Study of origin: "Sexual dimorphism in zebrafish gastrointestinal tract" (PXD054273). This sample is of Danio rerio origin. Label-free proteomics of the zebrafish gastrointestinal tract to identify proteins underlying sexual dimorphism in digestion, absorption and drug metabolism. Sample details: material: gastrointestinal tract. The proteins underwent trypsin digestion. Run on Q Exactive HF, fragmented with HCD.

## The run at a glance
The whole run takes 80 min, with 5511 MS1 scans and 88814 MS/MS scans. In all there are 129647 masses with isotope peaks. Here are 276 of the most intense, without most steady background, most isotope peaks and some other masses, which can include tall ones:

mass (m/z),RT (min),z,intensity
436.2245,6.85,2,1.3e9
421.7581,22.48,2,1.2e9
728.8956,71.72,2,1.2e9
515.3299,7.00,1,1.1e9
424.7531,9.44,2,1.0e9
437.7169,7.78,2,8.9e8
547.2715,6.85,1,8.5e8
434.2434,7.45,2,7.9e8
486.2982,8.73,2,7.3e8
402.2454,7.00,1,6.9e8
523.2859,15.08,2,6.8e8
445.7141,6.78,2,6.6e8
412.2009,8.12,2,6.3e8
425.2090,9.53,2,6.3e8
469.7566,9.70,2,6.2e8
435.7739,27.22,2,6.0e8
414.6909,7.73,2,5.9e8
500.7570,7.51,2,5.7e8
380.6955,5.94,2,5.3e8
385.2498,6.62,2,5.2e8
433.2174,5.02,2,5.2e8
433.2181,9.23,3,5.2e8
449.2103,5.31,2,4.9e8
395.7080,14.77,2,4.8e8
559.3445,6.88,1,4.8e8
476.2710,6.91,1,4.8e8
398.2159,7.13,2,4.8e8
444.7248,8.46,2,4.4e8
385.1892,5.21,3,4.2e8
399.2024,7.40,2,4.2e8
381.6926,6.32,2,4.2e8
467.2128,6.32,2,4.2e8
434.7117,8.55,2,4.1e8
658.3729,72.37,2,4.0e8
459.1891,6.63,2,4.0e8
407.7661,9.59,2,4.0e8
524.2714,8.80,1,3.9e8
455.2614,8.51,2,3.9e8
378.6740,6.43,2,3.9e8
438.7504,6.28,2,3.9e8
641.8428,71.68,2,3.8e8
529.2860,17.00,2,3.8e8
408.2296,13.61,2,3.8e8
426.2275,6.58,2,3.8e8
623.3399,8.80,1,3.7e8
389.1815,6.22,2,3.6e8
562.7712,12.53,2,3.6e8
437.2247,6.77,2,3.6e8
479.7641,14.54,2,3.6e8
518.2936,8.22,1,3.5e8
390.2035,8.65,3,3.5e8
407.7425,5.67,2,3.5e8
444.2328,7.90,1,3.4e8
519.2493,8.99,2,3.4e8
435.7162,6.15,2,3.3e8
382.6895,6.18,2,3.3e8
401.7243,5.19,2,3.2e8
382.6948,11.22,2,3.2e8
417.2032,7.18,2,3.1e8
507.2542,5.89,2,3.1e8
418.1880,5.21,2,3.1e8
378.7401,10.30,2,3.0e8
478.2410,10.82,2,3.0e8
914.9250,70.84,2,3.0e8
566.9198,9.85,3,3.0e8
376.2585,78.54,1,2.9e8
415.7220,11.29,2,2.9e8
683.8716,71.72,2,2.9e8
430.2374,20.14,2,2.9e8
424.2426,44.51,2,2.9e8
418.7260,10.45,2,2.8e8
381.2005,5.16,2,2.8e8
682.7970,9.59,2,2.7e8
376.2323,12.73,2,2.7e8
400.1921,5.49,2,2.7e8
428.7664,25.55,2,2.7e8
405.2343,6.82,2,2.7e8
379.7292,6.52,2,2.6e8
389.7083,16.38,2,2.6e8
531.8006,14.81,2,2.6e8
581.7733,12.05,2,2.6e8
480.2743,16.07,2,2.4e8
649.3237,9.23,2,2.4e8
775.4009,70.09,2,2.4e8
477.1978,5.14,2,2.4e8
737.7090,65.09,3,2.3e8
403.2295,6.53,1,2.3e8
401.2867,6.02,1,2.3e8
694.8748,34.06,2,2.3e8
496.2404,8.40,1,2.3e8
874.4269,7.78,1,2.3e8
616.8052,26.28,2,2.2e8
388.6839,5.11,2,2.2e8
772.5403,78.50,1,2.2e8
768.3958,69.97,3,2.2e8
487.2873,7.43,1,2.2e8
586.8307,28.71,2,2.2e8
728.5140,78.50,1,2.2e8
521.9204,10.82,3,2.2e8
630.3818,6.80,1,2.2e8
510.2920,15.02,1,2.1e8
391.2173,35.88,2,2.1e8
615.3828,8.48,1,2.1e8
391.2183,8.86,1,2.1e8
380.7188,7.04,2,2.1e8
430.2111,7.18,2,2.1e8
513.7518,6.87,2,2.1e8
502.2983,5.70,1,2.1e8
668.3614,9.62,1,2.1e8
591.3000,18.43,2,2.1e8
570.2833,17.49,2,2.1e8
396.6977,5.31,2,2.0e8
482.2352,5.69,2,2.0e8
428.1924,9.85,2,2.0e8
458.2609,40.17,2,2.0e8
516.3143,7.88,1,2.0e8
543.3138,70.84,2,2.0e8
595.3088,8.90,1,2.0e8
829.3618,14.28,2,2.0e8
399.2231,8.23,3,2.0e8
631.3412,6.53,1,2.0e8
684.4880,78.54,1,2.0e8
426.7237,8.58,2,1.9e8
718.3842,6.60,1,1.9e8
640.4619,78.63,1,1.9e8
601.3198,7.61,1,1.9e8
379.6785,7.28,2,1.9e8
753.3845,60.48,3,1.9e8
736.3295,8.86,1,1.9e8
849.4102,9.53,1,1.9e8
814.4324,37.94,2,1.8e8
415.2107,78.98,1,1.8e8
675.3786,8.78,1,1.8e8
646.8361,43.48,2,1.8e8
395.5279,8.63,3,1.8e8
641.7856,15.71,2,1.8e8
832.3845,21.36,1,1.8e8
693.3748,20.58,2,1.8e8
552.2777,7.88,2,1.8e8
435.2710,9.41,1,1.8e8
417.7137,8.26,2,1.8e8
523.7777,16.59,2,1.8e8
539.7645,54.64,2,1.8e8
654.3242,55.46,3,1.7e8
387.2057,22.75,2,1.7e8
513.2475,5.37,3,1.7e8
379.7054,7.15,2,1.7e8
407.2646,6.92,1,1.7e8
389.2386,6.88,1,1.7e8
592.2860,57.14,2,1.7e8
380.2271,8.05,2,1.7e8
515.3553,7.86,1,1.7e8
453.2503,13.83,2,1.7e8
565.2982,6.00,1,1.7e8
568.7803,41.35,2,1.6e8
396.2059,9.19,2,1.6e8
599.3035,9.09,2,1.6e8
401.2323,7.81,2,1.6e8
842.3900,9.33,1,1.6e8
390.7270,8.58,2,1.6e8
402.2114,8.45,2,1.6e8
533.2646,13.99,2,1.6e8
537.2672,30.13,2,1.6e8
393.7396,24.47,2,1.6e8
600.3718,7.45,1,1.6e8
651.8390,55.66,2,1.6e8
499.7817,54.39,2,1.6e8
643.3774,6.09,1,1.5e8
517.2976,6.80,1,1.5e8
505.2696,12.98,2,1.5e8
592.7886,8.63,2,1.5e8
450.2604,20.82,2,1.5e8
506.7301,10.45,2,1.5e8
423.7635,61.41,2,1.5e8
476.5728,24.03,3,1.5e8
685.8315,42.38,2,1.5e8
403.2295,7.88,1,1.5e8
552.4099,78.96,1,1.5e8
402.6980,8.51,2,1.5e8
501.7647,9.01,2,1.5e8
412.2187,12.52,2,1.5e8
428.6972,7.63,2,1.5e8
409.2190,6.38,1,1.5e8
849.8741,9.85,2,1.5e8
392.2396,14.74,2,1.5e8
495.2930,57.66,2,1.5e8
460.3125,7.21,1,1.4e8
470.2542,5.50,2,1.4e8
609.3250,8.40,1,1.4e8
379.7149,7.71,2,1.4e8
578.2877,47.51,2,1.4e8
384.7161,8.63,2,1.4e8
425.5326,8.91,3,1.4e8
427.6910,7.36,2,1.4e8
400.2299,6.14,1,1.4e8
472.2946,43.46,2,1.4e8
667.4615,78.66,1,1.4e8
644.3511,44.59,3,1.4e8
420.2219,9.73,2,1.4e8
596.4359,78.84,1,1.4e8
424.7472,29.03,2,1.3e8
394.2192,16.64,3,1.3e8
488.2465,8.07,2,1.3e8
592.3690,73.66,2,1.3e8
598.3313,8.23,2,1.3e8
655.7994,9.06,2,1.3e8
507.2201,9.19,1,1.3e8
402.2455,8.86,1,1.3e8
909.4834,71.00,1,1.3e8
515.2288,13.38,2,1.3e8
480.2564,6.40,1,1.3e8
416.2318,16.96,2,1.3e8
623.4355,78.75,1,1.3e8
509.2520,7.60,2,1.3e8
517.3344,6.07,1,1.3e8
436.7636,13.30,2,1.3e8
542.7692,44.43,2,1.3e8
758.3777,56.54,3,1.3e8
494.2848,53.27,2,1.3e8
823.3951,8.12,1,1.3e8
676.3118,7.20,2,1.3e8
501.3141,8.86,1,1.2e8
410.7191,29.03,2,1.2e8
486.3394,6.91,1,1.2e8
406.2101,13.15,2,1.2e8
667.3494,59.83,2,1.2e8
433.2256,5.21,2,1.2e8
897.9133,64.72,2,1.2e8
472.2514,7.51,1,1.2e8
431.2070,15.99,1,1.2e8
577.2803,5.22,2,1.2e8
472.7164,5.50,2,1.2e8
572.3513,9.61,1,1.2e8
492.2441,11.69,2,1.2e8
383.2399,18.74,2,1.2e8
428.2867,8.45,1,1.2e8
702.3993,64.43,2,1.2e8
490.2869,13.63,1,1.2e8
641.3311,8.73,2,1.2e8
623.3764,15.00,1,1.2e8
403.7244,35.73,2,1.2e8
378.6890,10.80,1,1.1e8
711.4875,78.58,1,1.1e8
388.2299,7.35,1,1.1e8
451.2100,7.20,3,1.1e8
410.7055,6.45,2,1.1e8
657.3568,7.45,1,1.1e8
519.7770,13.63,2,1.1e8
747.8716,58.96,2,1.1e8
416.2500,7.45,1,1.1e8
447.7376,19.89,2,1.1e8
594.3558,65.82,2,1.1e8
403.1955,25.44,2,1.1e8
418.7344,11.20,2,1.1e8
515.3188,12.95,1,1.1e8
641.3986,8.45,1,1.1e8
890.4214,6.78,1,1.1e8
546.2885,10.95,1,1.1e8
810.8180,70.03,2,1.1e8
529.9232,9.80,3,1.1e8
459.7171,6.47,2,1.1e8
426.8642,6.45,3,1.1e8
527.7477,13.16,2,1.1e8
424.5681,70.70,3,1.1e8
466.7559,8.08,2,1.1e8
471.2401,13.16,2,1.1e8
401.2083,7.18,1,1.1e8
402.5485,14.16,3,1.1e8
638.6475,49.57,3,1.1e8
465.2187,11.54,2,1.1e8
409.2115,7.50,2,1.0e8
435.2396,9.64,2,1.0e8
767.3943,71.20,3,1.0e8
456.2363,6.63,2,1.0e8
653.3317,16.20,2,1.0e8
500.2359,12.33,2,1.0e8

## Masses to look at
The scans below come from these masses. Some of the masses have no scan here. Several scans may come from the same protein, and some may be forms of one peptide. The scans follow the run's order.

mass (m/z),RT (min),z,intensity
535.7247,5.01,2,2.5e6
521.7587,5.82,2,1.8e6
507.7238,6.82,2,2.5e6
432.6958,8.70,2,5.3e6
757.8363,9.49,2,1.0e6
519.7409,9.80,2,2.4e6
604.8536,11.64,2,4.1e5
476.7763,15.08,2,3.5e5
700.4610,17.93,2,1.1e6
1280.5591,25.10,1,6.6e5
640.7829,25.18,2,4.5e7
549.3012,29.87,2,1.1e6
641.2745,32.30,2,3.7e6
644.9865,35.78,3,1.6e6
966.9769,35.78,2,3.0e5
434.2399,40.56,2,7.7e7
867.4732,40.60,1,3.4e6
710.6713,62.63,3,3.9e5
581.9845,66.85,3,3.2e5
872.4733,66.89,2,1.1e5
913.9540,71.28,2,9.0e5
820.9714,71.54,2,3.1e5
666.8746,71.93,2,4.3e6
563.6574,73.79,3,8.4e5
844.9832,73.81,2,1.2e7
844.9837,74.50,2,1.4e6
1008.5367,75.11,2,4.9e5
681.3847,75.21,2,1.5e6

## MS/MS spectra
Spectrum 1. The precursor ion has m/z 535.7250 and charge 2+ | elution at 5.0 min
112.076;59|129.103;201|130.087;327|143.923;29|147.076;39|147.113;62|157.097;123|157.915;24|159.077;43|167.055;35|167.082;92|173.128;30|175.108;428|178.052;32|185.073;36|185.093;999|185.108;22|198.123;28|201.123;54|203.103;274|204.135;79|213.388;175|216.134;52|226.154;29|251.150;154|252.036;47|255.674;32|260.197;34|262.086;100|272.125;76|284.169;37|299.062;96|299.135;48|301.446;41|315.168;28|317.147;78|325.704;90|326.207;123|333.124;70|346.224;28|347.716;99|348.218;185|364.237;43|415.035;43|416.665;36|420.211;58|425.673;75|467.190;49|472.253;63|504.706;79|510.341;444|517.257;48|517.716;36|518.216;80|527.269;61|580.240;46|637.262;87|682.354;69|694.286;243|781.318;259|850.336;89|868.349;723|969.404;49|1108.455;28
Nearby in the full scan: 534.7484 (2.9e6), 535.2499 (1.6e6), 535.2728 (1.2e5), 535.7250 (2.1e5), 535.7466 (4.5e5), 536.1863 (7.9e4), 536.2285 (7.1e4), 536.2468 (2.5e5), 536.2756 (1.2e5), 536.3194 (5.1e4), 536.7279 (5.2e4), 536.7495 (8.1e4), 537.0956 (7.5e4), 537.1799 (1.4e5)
Ranked matches:
1. TTSSGGC(cam)SE(cam)K (more likely than not, 75%)
2. something else (less likely, 25%)
Assignments:
185.093 b2-H2O
868.349 y8
175.108 a2
130.087 y1-NH3
203.103 b2
781.318 y7
694.286 y6
129.103 y1-H2O
850.336 y8-H2O
637.262 y5
272.125 b3-H2O
425.673 y8-H2O++
147.113 y1
420.211 y3
969.404 y9
580.240 y4
315.168 y2-H2O

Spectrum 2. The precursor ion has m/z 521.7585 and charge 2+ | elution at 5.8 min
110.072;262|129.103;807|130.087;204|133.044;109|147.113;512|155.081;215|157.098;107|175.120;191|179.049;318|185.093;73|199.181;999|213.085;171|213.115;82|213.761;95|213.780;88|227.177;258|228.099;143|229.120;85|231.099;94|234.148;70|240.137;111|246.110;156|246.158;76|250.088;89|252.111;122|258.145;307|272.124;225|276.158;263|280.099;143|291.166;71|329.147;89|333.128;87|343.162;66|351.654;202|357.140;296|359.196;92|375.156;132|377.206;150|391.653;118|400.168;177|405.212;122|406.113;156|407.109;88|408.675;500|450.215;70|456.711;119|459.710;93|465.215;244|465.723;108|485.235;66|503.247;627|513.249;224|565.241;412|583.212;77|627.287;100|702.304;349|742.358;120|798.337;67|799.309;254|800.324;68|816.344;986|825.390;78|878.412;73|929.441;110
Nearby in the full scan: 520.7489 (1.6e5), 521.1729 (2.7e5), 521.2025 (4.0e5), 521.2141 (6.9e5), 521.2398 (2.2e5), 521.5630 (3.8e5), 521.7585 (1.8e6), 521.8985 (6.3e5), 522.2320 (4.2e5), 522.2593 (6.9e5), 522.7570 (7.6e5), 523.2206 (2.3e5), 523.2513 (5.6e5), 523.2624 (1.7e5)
Ranked matches:
1. LINHC(cam)NGSK (almost certain, 99%)
Assignments:
199.181 a2
816.344 y7
129.103 y1-H2O
147.113 y1
408.675 y7++
565.241 y5
702.304 y6
110.072 imm(H)
227.177 b2
799.309 y7-NH3
465.215 y8++
513.249 parent-NH3++
130.087 y1-NH3
351.654 y6++
400.168 y7-NH3++
405.212 y4
252.111 int(NH)
456.711 y8-NH3++
929.441 y8
133.044 imm(C(cam))
291.166 y3
234.148 y2
798.337 y7-H2O

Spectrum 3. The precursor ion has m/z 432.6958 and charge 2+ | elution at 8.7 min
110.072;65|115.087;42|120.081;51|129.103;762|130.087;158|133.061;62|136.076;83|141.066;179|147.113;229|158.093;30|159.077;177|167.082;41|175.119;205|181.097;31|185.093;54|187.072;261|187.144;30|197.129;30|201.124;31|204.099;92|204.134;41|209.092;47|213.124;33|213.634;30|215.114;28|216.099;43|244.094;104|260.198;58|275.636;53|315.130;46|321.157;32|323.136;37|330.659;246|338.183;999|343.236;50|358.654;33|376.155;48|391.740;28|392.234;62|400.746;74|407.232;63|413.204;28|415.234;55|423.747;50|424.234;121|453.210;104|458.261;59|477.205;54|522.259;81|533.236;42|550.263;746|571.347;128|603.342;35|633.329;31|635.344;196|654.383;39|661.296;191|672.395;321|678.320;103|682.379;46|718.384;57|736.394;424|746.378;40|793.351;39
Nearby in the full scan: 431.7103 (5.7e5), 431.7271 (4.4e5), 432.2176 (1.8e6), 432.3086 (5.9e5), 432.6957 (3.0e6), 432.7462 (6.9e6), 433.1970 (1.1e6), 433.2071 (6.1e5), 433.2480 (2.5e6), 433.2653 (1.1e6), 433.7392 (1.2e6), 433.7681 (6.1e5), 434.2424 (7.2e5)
Ranked matches:
1. ADQPDYR (almost certain, 99%)
Assignments:
338.183 y2
550.263 y4
187.072 b2
330.659 y5-H2O++
175.119 y1
661.296 y5-NH3
159.077 a2
453.210 y3
244.094 int(DQ)
678.320 y5
136.076 imm(Y)
275.636 y4++
315.130 b3
216.099 int(DQ-CO)
533.236 y4-NH3
793.351 y6
321.157 y2-NH3
158.093 y1-NH3

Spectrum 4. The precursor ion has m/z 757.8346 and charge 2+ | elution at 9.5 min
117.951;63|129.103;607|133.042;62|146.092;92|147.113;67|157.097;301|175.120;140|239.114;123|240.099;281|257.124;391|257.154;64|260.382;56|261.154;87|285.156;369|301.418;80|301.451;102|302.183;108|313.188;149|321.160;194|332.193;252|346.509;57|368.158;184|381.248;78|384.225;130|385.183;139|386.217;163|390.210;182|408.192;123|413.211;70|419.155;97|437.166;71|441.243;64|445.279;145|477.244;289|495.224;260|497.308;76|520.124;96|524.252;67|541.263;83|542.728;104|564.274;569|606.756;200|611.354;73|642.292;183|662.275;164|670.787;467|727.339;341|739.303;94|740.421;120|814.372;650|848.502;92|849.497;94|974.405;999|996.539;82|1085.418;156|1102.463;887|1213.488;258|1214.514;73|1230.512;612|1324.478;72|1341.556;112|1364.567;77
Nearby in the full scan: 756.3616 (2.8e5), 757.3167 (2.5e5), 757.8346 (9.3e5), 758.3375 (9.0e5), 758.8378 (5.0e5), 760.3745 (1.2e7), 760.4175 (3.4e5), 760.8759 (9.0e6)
Ranked matches:
1. GVQQQC(cam)SYSSSQR (almost certain, 99%)
Assignments:
974.405 y8
1102.463 y9
814.372 y7
1230.512 y10
129.103 a2
564.274 y5
670.787 y11-H2O++
257.124 int(QQ)
285.156 b3
727.339 y6
157.097 b2
477.244 y4
1213.488 y10-NH3
606.756 y10-H2O++
390.210 y3
1085.418 y9-NH3
175.120 y1
385.183 int(QQQ)
1341.556 y11-NH3
542.728 y9-H2O++
541.263 b5
413.211 b4
524.252 b5-NH3
133.042 imm(C(cam))

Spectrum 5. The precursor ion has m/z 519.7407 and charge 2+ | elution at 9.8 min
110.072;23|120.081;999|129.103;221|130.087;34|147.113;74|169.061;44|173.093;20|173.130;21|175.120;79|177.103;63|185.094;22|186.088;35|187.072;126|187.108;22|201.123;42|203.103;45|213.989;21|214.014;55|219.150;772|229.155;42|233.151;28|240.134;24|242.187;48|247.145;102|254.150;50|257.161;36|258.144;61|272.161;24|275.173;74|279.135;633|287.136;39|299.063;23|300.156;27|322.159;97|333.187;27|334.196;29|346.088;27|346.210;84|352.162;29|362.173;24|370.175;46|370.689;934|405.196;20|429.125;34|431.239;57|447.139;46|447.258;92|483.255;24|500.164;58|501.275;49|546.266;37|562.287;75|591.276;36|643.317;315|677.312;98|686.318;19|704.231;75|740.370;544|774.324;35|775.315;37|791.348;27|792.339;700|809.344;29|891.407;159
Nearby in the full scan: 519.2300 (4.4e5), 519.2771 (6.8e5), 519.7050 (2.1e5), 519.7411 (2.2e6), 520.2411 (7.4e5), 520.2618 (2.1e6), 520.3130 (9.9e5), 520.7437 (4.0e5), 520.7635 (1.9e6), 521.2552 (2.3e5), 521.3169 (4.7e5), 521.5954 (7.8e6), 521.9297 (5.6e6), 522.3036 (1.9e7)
Ranked matches:
1. FVN(deam)DDTAQK (almost certain, 99%)
Assignments:
120.081 imm(F)
219.150 a2
792.339 y7
129.103 y1-H2O
891.407 y8
247.145 b2
677.312 y6
447.258 y4
346.210 y3
562.287 y5
147.113 y1
275.173 y2
258.144 y2-NH3
447.139 int(N(deam)DDT)
775.315 y7-NH3
257.161 y2-H2O
774.324 y7-H2O
130.087 y1-NH3
346.088 int(N(deam)DD)
362.173 b3
173.093 int(TA)

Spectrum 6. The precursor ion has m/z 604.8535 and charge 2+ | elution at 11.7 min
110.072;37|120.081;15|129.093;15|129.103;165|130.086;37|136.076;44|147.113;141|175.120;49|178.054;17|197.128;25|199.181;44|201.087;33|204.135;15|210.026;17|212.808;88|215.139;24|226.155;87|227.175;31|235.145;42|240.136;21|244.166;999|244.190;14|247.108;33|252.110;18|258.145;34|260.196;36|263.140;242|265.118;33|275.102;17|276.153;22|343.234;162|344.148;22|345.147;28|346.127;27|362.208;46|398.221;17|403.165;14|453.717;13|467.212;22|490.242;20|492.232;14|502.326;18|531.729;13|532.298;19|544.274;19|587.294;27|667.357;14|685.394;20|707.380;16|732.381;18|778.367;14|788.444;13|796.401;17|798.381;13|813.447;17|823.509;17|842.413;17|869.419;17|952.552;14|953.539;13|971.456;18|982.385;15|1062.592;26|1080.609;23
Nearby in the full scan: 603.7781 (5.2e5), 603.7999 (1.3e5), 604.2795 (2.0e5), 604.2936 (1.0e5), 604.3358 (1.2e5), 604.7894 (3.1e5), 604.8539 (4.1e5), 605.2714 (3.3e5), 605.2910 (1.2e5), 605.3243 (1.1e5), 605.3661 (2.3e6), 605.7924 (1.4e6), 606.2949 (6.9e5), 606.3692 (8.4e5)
Ranked matches:
1. KQEAHILLEK (highly likely, 90%)
Assignments:
129.103 y1-H2O
147.113 y1
110.072 imm(H)
130.086 y1-NH3
258.145 y2-H2O
1062.592 b9
1080.609 y9
276.153 y2
240.136 b2-NH3
532.298 y9-NH3++
502.326 y4
823.509 y7
707.380 b6
952.552 y8

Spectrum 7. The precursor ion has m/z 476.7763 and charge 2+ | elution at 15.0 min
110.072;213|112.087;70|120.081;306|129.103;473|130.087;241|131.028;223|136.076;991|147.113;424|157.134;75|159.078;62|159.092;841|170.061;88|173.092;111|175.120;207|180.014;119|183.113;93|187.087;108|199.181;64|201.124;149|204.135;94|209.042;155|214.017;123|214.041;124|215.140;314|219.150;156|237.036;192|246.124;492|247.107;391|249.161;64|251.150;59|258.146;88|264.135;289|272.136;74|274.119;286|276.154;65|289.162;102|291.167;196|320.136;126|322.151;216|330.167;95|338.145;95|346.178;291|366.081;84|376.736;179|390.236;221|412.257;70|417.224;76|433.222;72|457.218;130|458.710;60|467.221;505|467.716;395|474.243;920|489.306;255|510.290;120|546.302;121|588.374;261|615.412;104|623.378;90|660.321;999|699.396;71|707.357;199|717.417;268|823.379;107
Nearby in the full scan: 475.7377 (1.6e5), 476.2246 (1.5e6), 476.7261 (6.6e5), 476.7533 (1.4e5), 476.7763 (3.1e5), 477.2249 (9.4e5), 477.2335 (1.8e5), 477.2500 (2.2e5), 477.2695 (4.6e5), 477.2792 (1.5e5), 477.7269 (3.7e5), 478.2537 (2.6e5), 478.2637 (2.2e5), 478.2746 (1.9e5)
Ranked matches:
1. EAHILLEK (highly likely, 85%)
2. something else (less likely, 15%)
Assignments:
129.103 y1-H2O
147.113 y1
130.087 y1-NH3
110.072 imm(H)
376.736 y6++
320.136 b3-H2O
546.302 b5-H2O
173.092 a2
615.412 y5
338.145 b3
258.146 y2-H2O
433.222 b4-H2O
412.257 y7++
276.154 y2

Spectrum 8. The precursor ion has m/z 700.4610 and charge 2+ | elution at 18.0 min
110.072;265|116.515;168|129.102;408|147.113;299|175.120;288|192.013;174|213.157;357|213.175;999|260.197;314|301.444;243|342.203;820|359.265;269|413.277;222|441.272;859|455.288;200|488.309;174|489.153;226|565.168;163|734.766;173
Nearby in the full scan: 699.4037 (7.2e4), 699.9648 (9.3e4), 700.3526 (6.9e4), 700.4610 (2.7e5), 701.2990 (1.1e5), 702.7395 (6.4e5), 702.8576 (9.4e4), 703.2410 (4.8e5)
Ranked matches: unassigned

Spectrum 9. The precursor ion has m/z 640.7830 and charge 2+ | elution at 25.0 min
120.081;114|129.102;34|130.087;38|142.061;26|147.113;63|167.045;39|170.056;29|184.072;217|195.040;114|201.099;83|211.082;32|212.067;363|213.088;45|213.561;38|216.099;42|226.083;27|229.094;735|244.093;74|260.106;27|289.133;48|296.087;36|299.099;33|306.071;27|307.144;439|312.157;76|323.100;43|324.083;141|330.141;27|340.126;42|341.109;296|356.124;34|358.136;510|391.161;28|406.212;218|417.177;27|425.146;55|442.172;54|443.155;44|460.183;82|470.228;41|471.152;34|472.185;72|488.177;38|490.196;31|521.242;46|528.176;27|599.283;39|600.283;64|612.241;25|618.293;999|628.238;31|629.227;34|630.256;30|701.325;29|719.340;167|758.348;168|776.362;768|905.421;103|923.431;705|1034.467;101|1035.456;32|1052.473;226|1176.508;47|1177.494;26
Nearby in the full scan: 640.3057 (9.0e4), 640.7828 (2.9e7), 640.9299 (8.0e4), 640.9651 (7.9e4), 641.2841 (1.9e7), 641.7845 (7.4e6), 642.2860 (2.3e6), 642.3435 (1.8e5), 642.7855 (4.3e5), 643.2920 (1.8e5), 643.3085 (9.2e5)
Ranked matches:
1. NNEFGTPDVC(cam)K (almost certain, 99%)
Assignments:
618.293 y5
776.362 y7
229.094 b2
923.431 y8
358.136 b3
307.144 y2
212.067 b2-NH3
341.109 b3-NH3
1052.473 y9
406.212 y3
758.348 y7-H2O
719.340 y6
120.081 imm(F)
905.421 y8-H2O
1034.467 y9-H2O
201.099 a2
312.157 int(PDV)
244.093 int(NE)
472.185 int(PDVC(cam))
600.283 y5-H2O
147.113 y1
289.133 y2-H2O
521.242 y4
213.088 int(PD)
340.126 b3-H2O
216.099 int(NE-CO)
488.177 b4-NH3
130.087 y1-NH3
129.102 y1-H2O
1035.456 y9-NH3
211.082 b2-H2O
701.325 y6-H2O
391.161 int(NEF)
330.141 a3
260.106 int(VC(cam))
226.083 int(NE-H2O)

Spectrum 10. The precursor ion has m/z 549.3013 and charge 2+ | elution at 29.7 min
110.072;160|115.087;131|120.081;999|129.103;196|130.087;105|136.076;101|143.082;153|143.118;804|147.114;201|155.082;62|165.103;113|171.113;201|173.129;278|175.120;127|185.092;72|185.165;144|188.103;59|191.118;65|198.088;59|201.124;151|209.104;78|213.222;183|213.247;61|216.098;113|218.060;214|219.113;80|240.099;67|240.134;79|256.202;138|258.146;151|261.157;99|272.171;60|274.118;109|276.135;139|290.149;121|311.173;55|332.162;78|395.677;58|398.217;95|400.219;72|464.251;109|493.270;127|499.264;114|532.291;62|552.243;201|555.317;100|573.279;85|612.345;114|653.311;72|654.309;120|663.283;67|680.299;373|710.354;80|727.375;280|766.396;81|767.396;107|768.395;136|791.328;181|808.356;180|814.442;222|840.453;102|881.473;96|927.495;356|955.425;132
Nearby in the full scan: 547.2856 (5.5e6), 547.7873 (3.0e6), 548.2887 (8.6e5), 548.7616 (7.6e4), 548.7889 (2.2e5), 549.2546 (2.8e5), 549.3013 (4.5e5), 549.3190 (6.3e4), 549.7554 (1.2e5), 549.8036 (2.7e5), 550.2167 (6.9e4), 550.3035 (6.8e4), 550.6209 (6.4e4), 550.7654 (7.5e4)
Ranked matches:
1. GLSLDLTHNK (almost certain, 99%)
Assignments:
143.118 a2
927.495 y8
727.375 y6
171.113 b2
147.114 y1
129.103 y1-H2O
110.072 imm(H)
258.146 b3
612.345 y5
499.264 y4
464.251 y8++
130.087 y1-NH3
840.453 y7
261.157 y2
398.217 y3
710.354 y6-NH3
240.134 b3-H2O

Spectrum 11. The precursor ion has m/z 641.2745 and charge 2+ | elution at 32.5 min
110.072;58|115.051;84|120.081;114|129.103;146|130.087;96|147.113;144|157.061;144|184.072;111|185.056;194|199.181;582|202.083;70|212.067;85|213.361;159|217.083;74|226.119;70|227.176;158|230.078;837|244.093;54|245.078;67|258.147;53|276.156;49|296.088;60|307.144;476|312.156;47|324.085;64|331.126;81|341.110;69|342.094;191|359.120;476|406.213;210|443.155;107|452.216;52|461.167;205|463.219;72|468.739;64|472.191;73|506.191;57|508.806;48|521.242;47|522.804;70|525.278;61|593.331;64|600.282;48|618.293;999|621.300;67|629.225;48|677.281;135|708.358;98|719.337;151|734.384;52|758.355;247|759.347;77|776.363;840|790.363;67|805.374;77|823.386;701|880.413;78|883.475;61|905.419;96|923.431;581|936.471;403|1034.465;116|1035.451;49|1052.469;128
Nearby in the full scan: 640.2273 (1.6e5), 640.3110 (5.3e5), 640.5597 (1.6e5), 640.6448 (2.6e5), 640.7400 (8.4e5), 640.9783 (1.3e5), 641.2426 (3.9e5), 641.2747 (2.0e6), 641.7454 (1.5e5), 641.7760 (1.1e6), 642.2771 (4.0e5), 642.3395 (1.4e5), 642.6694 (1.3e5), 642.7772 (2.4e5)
Ranked matches:
1. NN(deam)EFGTPDVC(cam)K (about even, 50%)
2. N(deam)NEFGTPDVC(cam)K (about even, 50%)
Assignments for the first candidate:
618.293 y5
776.363 y7
230.078 b2
923.431 y8
307.144 y2
359.120 b3
758.355 y7-H2O
406.213 y3
342.094 b3-NH3
719.337 y6
129.103 y1-H2O
147.113 y1
1052.469 y9
1034.465 y9-H2O
120.081 imm(F)
905.419 y8-H2O
130.087 y1-NH3
212.067 b2-H2O
331.126 a3
217.083 int(N(deam)E-CO)
202.083 a2
341.110 b3-H2O
245.078 int(N(deam)E)
506.191 b4
1035.451 y9-NH3
600.282 y5-H2O
521.242 y4
312.156 int(PDV)

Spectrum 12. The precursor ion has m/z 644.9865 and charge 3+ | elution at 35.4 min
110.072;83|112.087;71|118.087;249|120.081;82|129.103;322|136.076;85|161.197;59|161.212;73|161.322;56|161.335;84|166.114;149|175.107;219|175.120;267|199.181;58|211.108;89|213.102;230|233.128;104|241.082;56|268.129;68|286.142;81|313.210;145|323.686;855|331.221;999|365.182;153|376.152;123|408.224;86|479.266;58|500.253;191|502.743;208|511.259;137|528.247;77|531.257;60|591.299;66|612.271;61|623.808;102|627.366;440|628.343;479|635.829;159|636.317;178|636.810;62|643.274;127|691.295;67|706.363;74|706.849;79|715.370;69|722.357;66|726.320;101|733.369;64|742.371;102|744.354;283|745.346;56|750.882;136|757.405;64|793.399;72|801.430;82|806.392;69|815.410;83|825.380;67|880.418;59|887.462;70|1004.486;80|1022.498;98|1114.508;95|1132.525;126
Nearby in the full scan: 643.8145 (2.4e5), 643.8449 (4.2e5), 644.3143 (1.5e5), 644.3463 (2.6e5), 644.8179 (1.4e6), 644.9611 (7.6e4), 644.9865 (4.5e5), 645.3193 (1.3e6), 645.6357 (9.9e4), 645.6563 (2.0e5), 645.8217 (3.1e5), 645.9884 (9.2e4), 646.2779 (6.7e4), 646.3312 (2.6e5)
Ranked matches:
1. ETPFHKPANPPVNAEEGV (highly likely, 90%)
Assignments:
118.087 y1
175.107 y2
502.743 b9-H2O++
750.882 b14++
742.371 b14-NH3++
1022.498 b9
110.072 imm(H)
815.410 b15++
120.081 imm(F)
286.142 y3-H2O
1004.486 b9-H2O
706.849 b13-NH3++
706.363 b13-H2O++
715.370 b13++
806.392 b15-H2O++
722.357 b6-H2O
612.271 b5

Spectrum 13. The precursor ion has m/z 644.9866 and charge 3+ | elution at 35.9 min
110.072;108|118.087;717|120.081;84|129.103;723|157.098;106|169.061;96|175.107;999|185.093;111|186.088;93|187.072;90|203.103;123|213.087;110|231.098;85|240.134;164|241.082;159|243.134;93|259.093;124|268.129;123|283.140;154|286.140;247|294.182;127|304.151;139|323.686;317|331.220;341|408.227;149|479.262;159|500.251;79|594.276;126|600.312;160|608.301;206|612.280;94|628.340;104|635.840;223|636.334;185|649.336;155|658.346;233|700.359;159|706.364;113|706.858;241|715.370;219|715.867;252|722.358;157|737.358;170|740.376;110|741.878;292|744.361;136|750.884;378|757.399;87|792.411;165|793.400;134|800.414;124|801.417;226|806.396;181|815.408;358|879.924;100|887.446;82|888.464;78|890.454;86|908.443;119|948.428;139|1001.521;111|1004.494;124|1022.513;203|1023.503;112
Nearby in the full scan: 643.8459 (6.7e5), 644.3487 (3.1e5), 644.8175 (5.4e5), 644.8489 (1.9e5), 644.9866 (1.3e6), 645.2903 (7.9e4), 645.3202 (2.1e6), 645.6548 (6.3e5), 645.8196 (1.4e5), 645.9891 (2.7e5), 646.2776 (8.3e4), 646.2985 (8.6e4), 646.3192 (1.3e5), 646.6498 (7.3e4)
Same precursor as scan 12 and at about the same time. Shared peaks include scan 12's b5, b9, b13++, b14++, b15++, y1 and y2.
Ranked matches:
1. ETPFHKPANPPVNAEEGV (almost certain, 99%)
Assignments:
175.107 y2
118.087 y1
750.884 b14++
815.408 b15++
741.878 b14-H2O++
715.867 b13++ M+1
286.140 y3-H2O
706.858 b13-NH3++
658.346 b12++
715.370 b13++
1022.513 b9
806.396 b15-H2O++
479.262 int(PPVNA)
241.082 int(EE-H2O)
722.358 b6-H2O
649.336 b12-H2O++
283.140 int(PAN)
408.227 int(NPPV)
304.151 y3
294.182 int(PPV)
594.276 b5-H2O
259.093 int(EE)
1004.494 b9-H2O
203.103 a2
908.443 b17++
706.364 b13-H2O++
740.376 b6
213.087 b2-H2O
110.072 imm(H)
157.098 y2-H2O
879.924 b16++
169.061 int(EG-H2O)
612.280 b5
186.088 int(AN)
187.072 int(EG)
890.454 b8-H2O
231.098 b2
120.081 imm(F)

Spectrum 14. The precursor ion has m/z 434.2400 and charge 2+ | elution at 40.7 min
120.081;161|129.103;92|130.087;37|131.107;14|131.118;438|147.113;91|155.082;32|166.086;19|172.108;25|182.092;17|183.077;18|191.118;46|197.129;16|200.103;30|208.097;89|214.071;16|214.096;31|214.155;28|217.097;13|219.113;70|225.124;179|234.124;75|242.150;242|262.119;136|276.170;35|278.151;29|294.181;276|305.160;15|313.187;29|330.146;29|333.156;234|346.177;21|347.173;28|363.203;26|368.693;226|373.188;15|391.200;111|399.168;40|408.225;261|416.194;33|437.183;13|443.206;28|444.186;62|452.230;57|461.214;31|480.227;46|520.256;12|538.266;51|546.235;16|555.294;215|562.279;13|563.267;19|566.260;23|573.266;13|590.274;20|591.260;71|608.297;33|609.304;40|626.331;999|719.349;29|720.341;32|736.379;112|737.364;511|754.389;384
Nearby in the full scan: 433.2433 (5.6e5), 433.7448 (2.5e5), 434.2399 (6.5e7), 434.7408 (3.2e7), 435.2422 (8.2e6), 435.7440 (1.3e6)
Ranked matches:
1. IQAFNFK (almost certain, 99%)
Assignments:
626.331 y5
737.364 y6-NH3
754.389 y6
294.181 y2
408.225 y3
242.150 b2
333.156 int(AFN)
555.294 y4
225.124 b2-NH3
120.081 imm(F)
262.119 int(FN)
391.200 y3-NH3
129.103 y1-H2O
147.113 y1
234.124 int(FN-CO)
219.113 int(AF)
538.266 y4-NH3
191.118 int(AF-CO)
480.227 int(AFNF)
609.304 y5-NH3
130.087 y1-NH3
276.170 y2-H2O
461.214 int(QAFN)
200.103 int(QA)
278.151 y4++
313.187 b3
347.173 int(QAF)
214.155 a2
172.108 int(QA-CO)

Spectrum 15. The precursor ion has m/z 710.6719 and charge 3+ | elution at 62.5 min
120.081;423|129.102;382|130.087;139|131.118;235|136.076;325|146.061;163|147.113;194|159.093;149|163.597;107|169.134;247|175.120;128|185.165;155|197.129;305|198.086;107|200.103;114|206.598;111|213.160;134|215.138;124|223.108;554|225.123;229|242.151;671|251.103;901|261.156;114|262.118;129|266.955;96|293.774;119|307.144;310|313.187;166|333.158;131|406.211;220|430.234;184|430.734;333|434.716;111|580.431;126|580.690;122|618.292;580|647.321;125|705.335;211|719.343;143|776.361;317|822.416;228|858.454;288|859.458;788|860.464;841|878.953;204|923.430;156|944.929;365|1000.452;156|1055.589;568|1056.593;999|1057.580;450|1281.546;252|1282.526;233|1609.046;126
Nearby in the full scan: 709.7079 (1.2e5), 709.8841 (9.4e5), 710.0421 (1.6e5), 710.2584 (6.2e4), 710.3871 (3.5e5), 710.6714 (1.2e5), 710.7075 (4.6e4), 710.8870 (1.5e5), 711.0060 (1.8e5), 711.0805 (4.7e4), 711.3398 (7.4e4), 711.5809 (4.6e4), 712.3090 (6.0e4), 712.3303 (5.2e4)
Ranked matches:
1. IQAFNFKNN(deam)EFGTPDVC(cam)K (about even, 50%)
2. IQAFNFKN(deam)NEFGTPDVC(cam)K (about even, 50%)
Assignments for the first candidate:
242.151 b2
618.292 y5
120.081 imm(F)
129.102 y1-H2O
944.929 y16++
776.361 y7
307.144 y2
1281.546 y11
225.123 b2-NH3
406.211 y3
147.113 y1
313.187 b3
1000.452 y17-NH3++
923.430 y8
719.343 y6
130.087 y1-NH3
333.158 int(AFN)

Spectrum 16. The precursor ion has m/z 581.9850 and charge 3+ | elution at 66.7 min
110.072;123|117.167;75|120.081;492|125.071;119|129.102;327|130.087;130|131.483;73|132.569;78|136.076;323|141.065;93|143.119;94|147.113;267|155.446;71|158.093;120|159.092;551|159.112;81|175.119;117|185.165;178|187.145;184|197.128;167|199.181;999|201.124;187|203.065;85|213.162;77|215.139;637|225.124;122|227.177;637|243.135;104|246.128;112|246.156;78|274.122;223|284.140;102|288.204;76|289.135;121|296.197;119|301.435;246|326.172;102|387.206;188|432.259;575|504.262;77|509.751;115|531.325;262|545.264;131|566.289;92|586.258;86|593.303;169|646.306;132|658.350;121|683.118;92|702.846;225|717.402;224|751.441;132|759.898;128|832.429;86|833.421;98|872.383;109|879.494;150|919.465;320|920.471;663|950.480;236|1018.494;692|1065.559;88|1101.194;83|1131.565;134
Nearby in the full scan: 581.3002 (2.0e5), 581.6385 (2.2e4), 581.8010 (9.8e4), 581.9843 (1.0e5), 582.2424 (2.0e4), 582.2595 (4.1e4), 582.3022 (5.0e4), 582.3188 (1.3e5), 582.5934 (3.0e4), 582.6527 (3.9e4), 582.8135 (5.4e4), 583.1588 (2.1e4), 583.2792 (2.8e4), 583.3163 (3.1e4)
Ranked matches:
1. LIILC(cam)LPEDKC(cam)EIK (highly likely, 90%)
Assignments:
199.181 a2
1018.494 y8
227.177 b2
129.102 y1-H2O
147.113 y1
702.846 y11++
387.206 int(ILC(cam))
1131.565 y9
646.306 y10++
130.087 y1-NH3
509.751 y8++
566.289 y9++
Likely also present: ELSDWVGSLR (2+, m/z 581.30): y1 175.119, b2 243.135, y2 288.204, y4 432.259, y5 531.325, y6 717.402, y7 832.429, y8 919.465

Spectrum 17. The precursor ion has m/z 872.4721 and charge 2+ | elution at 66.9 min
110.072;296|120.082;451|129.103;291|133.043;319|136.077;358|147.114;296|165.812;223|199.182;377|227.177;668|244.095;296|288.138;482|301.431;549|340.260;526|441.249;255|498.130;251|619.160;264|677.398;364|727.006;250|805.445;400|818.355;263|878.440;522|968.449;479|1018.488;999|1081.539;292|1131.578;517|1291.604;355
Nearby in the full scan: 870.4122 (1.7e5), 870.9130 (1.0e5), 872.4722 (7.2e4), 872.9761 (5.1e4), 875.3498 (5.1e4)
Same neutral mass as scan 16, at another charge and at about the same time. The peaks in common include that scan's b2, y1, y8 and y9.
Ranked matches:
1. LIILC(cam)LPEDKC(cam)EIK (highly likely, 90%)
Assignments:
1018.488 y8
227.177 b2
340.260 b3
1131.578 y9
199.182 a2
1291.604 y10
133.043 imm(C(cam))
147.114 y1
129.103 y1-H2O

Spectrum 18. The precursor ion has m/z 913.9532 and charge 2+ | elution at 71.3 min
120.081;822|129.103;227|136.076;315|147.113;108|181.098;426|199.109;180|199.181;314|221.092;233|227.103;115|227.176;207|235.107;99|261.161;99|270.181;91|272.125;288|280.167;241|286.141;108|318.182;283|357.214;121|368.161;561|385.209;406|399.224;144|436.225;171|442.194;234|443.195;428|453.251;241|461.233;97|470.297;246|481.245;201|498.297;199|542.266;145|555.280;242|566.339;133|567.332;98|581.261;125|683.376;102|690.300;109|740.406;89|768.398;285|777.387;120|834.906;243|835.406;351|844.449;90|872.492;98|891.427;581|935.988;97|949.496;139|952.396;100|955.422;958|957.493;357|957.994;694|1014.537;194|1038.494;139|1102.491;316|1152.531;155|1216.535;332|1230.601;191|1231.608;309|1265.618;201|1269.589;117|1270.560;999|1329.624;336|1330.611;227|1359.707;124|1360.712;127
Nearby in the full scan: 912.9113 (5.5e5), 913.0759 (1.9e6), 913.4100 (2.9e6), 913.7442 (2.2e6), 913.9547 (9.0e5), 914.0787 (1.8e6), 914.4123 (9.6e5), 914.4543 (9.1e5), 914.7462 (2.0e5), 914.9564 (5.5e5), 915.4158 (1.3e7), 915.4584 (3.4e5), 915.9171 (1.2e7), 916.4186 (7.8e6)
Ranked matches:
1. ILDGVLNFPSYM(ox)GEGAK (almost certain, 99%)
Assignments:
955.422 y9
120.081 imm(F)
891.427 y9-CH4SO
385.209 int(LDGV)
1329.624 y12
1216.535 y11
1102.491 y10
136.076 imm(Y)
199.181 a2
272.125 int(DGV)
470.297 a5
129.103 y1-H2O
227.176 b2
1265.618 y12-CH4SO
498.297 b5
1152.531 y11-CH4SO
399.224 b4
1038.494 y10-CH4SO
1360.712 b13-CH4SO M+1
1359.707 b13-CH4SO
147.113 y1
286.141 int(LDG)
872.492 b8
461.233 y5
270.181 int(GVL)

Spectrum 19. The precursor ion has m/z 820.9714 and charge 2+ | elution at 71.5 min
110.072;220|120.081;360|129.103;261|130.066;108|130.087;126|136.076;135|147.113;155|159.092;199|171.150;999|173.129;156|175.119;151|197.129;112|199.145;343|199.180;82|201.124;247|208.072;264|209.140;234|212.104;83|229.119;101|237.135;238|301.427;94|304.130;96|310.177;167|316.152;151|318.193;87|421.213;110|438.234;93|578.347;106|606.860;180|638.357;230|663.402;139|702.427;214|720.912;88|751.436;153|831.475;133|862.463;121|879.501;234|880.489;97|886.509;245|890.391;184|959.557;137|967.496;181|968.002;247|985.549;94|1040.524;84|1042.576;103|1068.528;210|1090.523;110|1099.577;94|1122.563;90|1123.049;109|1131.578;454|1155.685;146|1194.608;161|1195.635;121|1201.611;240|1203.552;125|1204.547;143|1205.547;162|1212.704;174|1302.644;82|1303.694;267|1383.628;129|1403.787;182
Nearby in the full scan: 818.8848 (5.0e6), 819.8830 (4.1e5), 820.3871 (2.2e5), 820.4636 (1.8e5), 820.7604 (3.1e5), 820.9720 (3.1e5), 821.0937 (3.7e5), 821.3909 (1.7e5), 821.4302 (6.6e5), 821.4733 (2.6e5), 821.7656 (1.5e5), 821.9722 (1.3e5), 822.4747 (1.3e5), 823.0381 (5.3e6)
Ranked matches:
1. SLDLGPVKEPLGFIR (almost certain, 99%)
Assignments:
120.081 imm(F)
201.124 b2
702.427 y6
606.860 y11++
1212.704 y11
173.129 a2
316.152 b3
175.119 y1
1155.685 y10
663.402 y12++
959.557 y8
831.475 y7
578.347 y10++
720.912 y13++

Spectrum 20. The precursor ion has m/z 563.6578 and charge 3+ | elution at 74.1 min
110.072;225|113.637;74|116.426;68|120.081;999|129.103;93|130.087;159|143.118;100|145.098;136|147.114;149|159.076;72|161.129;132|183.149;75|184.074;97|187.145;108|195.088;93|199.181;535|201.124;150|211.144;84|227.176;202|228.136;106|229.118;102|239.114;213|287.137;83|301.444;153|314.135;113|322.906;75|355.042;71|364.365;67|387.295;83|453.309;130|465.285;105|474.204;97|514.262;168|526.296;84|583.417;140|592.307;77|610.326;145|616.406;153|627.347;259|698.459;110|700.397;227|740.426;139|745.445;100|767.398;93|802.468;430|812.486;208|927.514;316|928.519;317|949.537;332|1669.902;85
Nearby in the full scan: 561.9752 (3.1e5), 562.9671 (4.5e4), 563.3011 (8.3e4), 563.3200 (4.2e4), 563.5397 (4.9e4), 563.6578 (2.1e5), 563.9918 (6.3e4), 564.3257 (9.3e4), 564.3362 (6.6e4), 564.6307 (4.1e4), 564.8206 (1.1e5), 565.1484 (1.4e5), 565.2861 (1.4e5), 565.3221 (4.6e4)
Ranked matches:
1. TANINLLFGEGSVILK (almost certain, 99%)
Assignments:
120.081 imm(F)
199.181 int(LL-CO)
802.468 y8
949.537 y9
627.347 b6
227.176 int(LL)
514.262 b5
130.087 y1-NH3
616.406 y6
147.114 y1
610.326 b6-NH3
740.426 b7
145.098 a2
187.145 y3++
228.136 int(NI)
745.445 y7
129.103 y1-H2O
287.137 b3

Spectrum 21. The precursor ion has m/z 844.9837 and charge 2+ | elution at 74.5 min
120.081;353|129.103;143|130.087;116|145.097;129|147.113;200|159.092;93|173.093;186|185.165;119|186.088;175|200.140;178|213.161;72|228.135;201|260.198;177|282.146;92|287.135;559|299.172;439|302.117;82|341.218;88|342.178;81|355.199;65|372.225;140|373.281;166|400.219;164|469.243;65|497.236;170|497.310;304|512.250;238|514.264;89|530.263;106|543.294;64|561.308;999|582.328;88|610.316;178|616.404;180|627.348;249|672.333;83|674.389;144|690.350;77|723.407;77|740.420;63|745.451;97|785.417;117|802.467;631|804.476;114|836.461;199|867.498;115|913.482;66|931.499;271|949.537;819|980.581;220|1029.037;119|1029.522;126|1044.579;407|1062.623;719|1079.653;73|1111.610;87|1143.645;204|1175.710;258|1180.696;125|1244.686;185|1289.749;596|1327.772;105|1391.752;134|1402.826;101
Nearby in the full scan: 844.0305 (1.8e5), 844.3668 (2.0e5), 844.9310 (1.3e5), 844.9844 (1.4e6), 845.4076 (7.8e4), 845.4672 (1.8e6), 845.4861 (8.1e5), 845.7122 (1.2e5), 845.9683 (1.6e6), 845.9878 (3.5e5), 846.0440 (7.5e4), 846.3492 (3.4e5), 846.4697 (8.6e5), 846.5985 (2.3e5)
Same neutral mass as scan 20, in a different charge state and at about the same time. Shared peaks include scan 20's b3, b5, b6, y1, y6, y7, y8 and y9.
Ranked matches:
1. TANINLLFGEGSVILK (almost certain, 99%)
Assignments:
949.537 y9
1062.623 y10
802.467 y8
1289.749 y12
287.135 b3
120.081 imm(F)
1175.710 y11
627.348 b6
228.135 int(NI)
147.113 y1
173.093 b2
616.404 y6
610.316 b6-NH3
200.140 int(NI-CO)
260.198 y2
497.236 b5-NH3
373.281 y3
400.219 b4
129.103 y1-H2O
372.225 a4
145.097 a2
185.165 int(VI-CO)
130.087 y1-NH3
1402.826 y13
745.451 y7
514.264 b5
341.218 int(INL)
342.178 int(NIN)
723.407 b7-NH3
213.161 int(VI)
Likely also present: QGLFTVLEQIPGM(ox)IK (2+, m/z 845.47): b2 186.088, b3 299.172, y5 561.308, y6 674.389, y8 931.499, y9 1044.579, y10 1143.645

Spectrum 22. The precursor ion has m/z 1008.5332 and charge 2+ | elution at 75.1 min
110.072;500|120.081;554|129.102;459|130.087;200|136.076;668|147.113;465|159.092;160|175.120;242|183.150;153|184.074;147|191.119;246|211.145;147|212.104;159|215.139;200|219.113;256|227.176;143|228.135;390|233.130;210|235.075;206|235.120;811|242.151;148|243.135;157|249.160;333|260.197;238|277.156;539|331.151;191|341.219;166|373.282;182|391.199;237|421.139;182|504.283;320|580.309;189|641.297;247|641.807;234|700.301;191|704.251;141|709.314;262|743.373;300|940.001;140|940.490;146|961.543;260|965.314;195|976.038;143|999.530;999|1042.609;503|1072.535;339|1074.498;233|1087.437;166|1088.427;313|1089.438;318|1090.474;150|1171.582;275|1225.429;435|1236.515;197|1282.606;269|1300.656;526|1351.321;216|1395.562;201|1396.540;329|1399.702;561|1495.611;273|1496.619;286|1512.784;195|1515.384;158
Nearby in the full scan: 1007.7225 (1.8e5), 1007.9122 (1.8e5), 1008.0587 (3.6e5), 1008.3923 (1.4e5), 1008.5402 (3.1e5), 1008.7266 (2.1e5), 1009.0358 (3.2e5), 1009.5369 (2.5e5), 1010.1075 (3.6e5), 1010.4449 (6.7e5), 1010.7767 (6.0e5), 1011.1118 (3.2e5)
Ranked matches:
1. IYVQLVEVDLTYAFNTK (highly likely, 90%)
Assignments:
999.530 parent-H2O++
136.076 imm(Y)
1399.702 y12
120.081 imm(F)
277.156 b2
1300.656 y11
147.113 y1
129.102 y1-H2O
1072.535 y9
249.160 a2
504.283 b4
743.373 y6
391.199 int(YVQ)
130.087 y1-NH3
1512.784 y13
580.309 y5
341.219 int(VQL)
940.490 y8-NH3

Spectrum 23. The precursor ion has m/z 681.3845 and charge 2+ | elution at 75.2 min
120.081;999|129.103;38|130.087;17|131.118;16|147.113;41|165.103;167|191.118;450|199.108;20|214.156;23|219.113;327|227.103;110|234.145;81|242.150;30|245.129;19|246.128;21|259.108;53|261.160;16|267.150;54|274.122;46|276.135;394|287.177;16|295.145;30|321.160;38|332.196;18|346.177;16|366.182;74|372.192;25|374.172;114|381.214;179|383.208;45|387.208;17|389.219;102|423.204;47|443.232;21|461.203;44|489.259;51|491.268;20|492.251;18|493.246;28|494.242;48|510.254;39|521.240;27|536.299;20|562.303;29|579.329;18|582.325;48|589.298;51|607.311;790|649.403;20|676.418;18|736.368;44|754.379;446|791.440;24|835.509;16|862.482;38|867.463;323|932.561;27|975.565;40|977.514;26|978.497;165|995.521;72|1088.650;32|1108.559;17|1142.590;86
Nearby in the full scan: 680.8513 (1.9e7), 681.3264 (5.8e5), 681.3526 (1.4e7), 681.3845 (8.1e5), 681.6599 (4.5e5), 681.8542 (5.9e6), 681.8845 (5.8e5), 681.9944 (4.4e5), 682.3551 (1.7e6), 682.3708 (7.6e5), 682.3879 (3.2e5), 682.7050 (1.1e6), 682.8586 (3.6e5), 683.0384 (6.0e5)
Ranked matches:
1. LC(cam)ILADFAIGIR (highly likely, 90%)
Assignments:
120.081 imm(F)
274.122 b2
975.565 y9
862.482 y8
1088.650 y10
791.440 y7
246.128 a2
676.418 y6
387.208 b3
Likely also present: AFFQLFPEFSK (2+, m/z 680.85): y1 147.113, b2 219.113, y2 234.145, b3 366.182, y3 381.214, b4 494.242, y4 510.254, y5 607.311, y6 754.379, y7 867.463, y8 995.521, y9 1142.590

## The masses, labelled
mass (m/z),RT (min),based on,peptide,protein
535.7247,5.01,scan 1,TTSSGGC(cam)SE(cam)K (uncertain),"cd68, if the peptide is right"
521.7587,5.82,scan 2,LINHC(cam)NGSK,sypl2a
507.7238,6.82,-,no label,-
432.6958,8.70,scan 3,ADQPDYR,cd68
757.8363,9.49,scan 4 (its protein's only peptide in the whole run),GVQQQC(cam)SYSSSQR,ctss2.1 (rests on one peptide)
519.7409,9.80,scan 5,FVN(deam)DDTAQK,cd68
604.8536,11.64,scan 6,KQEAHILLEK,prkg3
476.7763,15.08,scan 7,EAHILLEK,prkg3
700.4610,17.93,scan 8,no label,-
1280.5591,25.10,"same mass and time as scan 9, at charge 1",NNEFGTPDVC(cam)K,cd68
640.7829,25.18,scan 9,NNEFGTPDVC(cam)K,cd68
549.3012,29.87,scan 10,GLSLDLTHNK,cd68
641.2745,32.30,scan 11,NN(deam)EFGTPDVC(cam)K (site uncertain),cd68
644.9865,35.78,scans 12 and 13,ETPFHKPANPPVNAEEGV,sypl2a
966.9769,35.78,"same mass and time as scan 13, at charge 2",ETPFHKPANPPVNAEEGV,sypl2a
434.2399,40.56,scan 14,IQAFNFK,cd68
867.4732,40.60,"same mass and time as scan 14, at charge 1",IQAFNFK,cd68
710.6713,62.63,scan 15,IQAFNFKNN(deam)EFGTPDVC(cam)K (site uncertain),cd68
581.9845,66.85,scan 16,LIILC(cam)LPEDKC(cam)EIK,sypl2a
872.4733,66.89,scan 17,LIILC(cam)LPEDKC(cam)EIK,sypl2a
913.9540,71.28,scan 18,ILDGVLNFPSYM(ox)GEGAK,prkg3
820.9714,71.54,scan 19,SLDLGPVKEPLGFIR,sypl2a
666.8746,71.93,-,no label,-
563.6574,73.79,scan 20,TANINLLFGEGSVILK,cd68
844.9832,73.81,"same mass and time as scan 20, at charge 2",TANINLLFGEGSVILK,cd68
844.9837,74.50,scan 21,TANINLLFGEGSVILK,cd68
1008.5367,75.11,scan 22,IYVQLVEVDLTYAFNTK,cd68
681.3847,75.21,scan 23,LC(cam)ILADFAIGIR,cd68

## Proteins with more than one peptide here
- Scans 2, 12, 13, 16, 17 and 19: 4 peptides of Synaptophysin-like 2a (sypl2a, F1Q7F9). These scans cover residues 12-26, 77-85, 170-183 and 215-232 of its 235 residues.
- Scans 3, 5, 9, 10, 11, 14, 15, 20, 21, 22 and 23: 9 peptides of Lysosome-associated membrane glycoprotein 1 (cd68, A0ACD6B5I3). These scans cover residues 162-173, 200-241 and 277-311 of its 345 residues. Scan 1 may belong here too.
- Scans 6, 7 and 18: 3 peptides of cGMP-dependent protein kinase 1 isoform X1 (prkg3, A0AC58I722). These scans cover residues 471-480 and 640-656 of its 738 residues.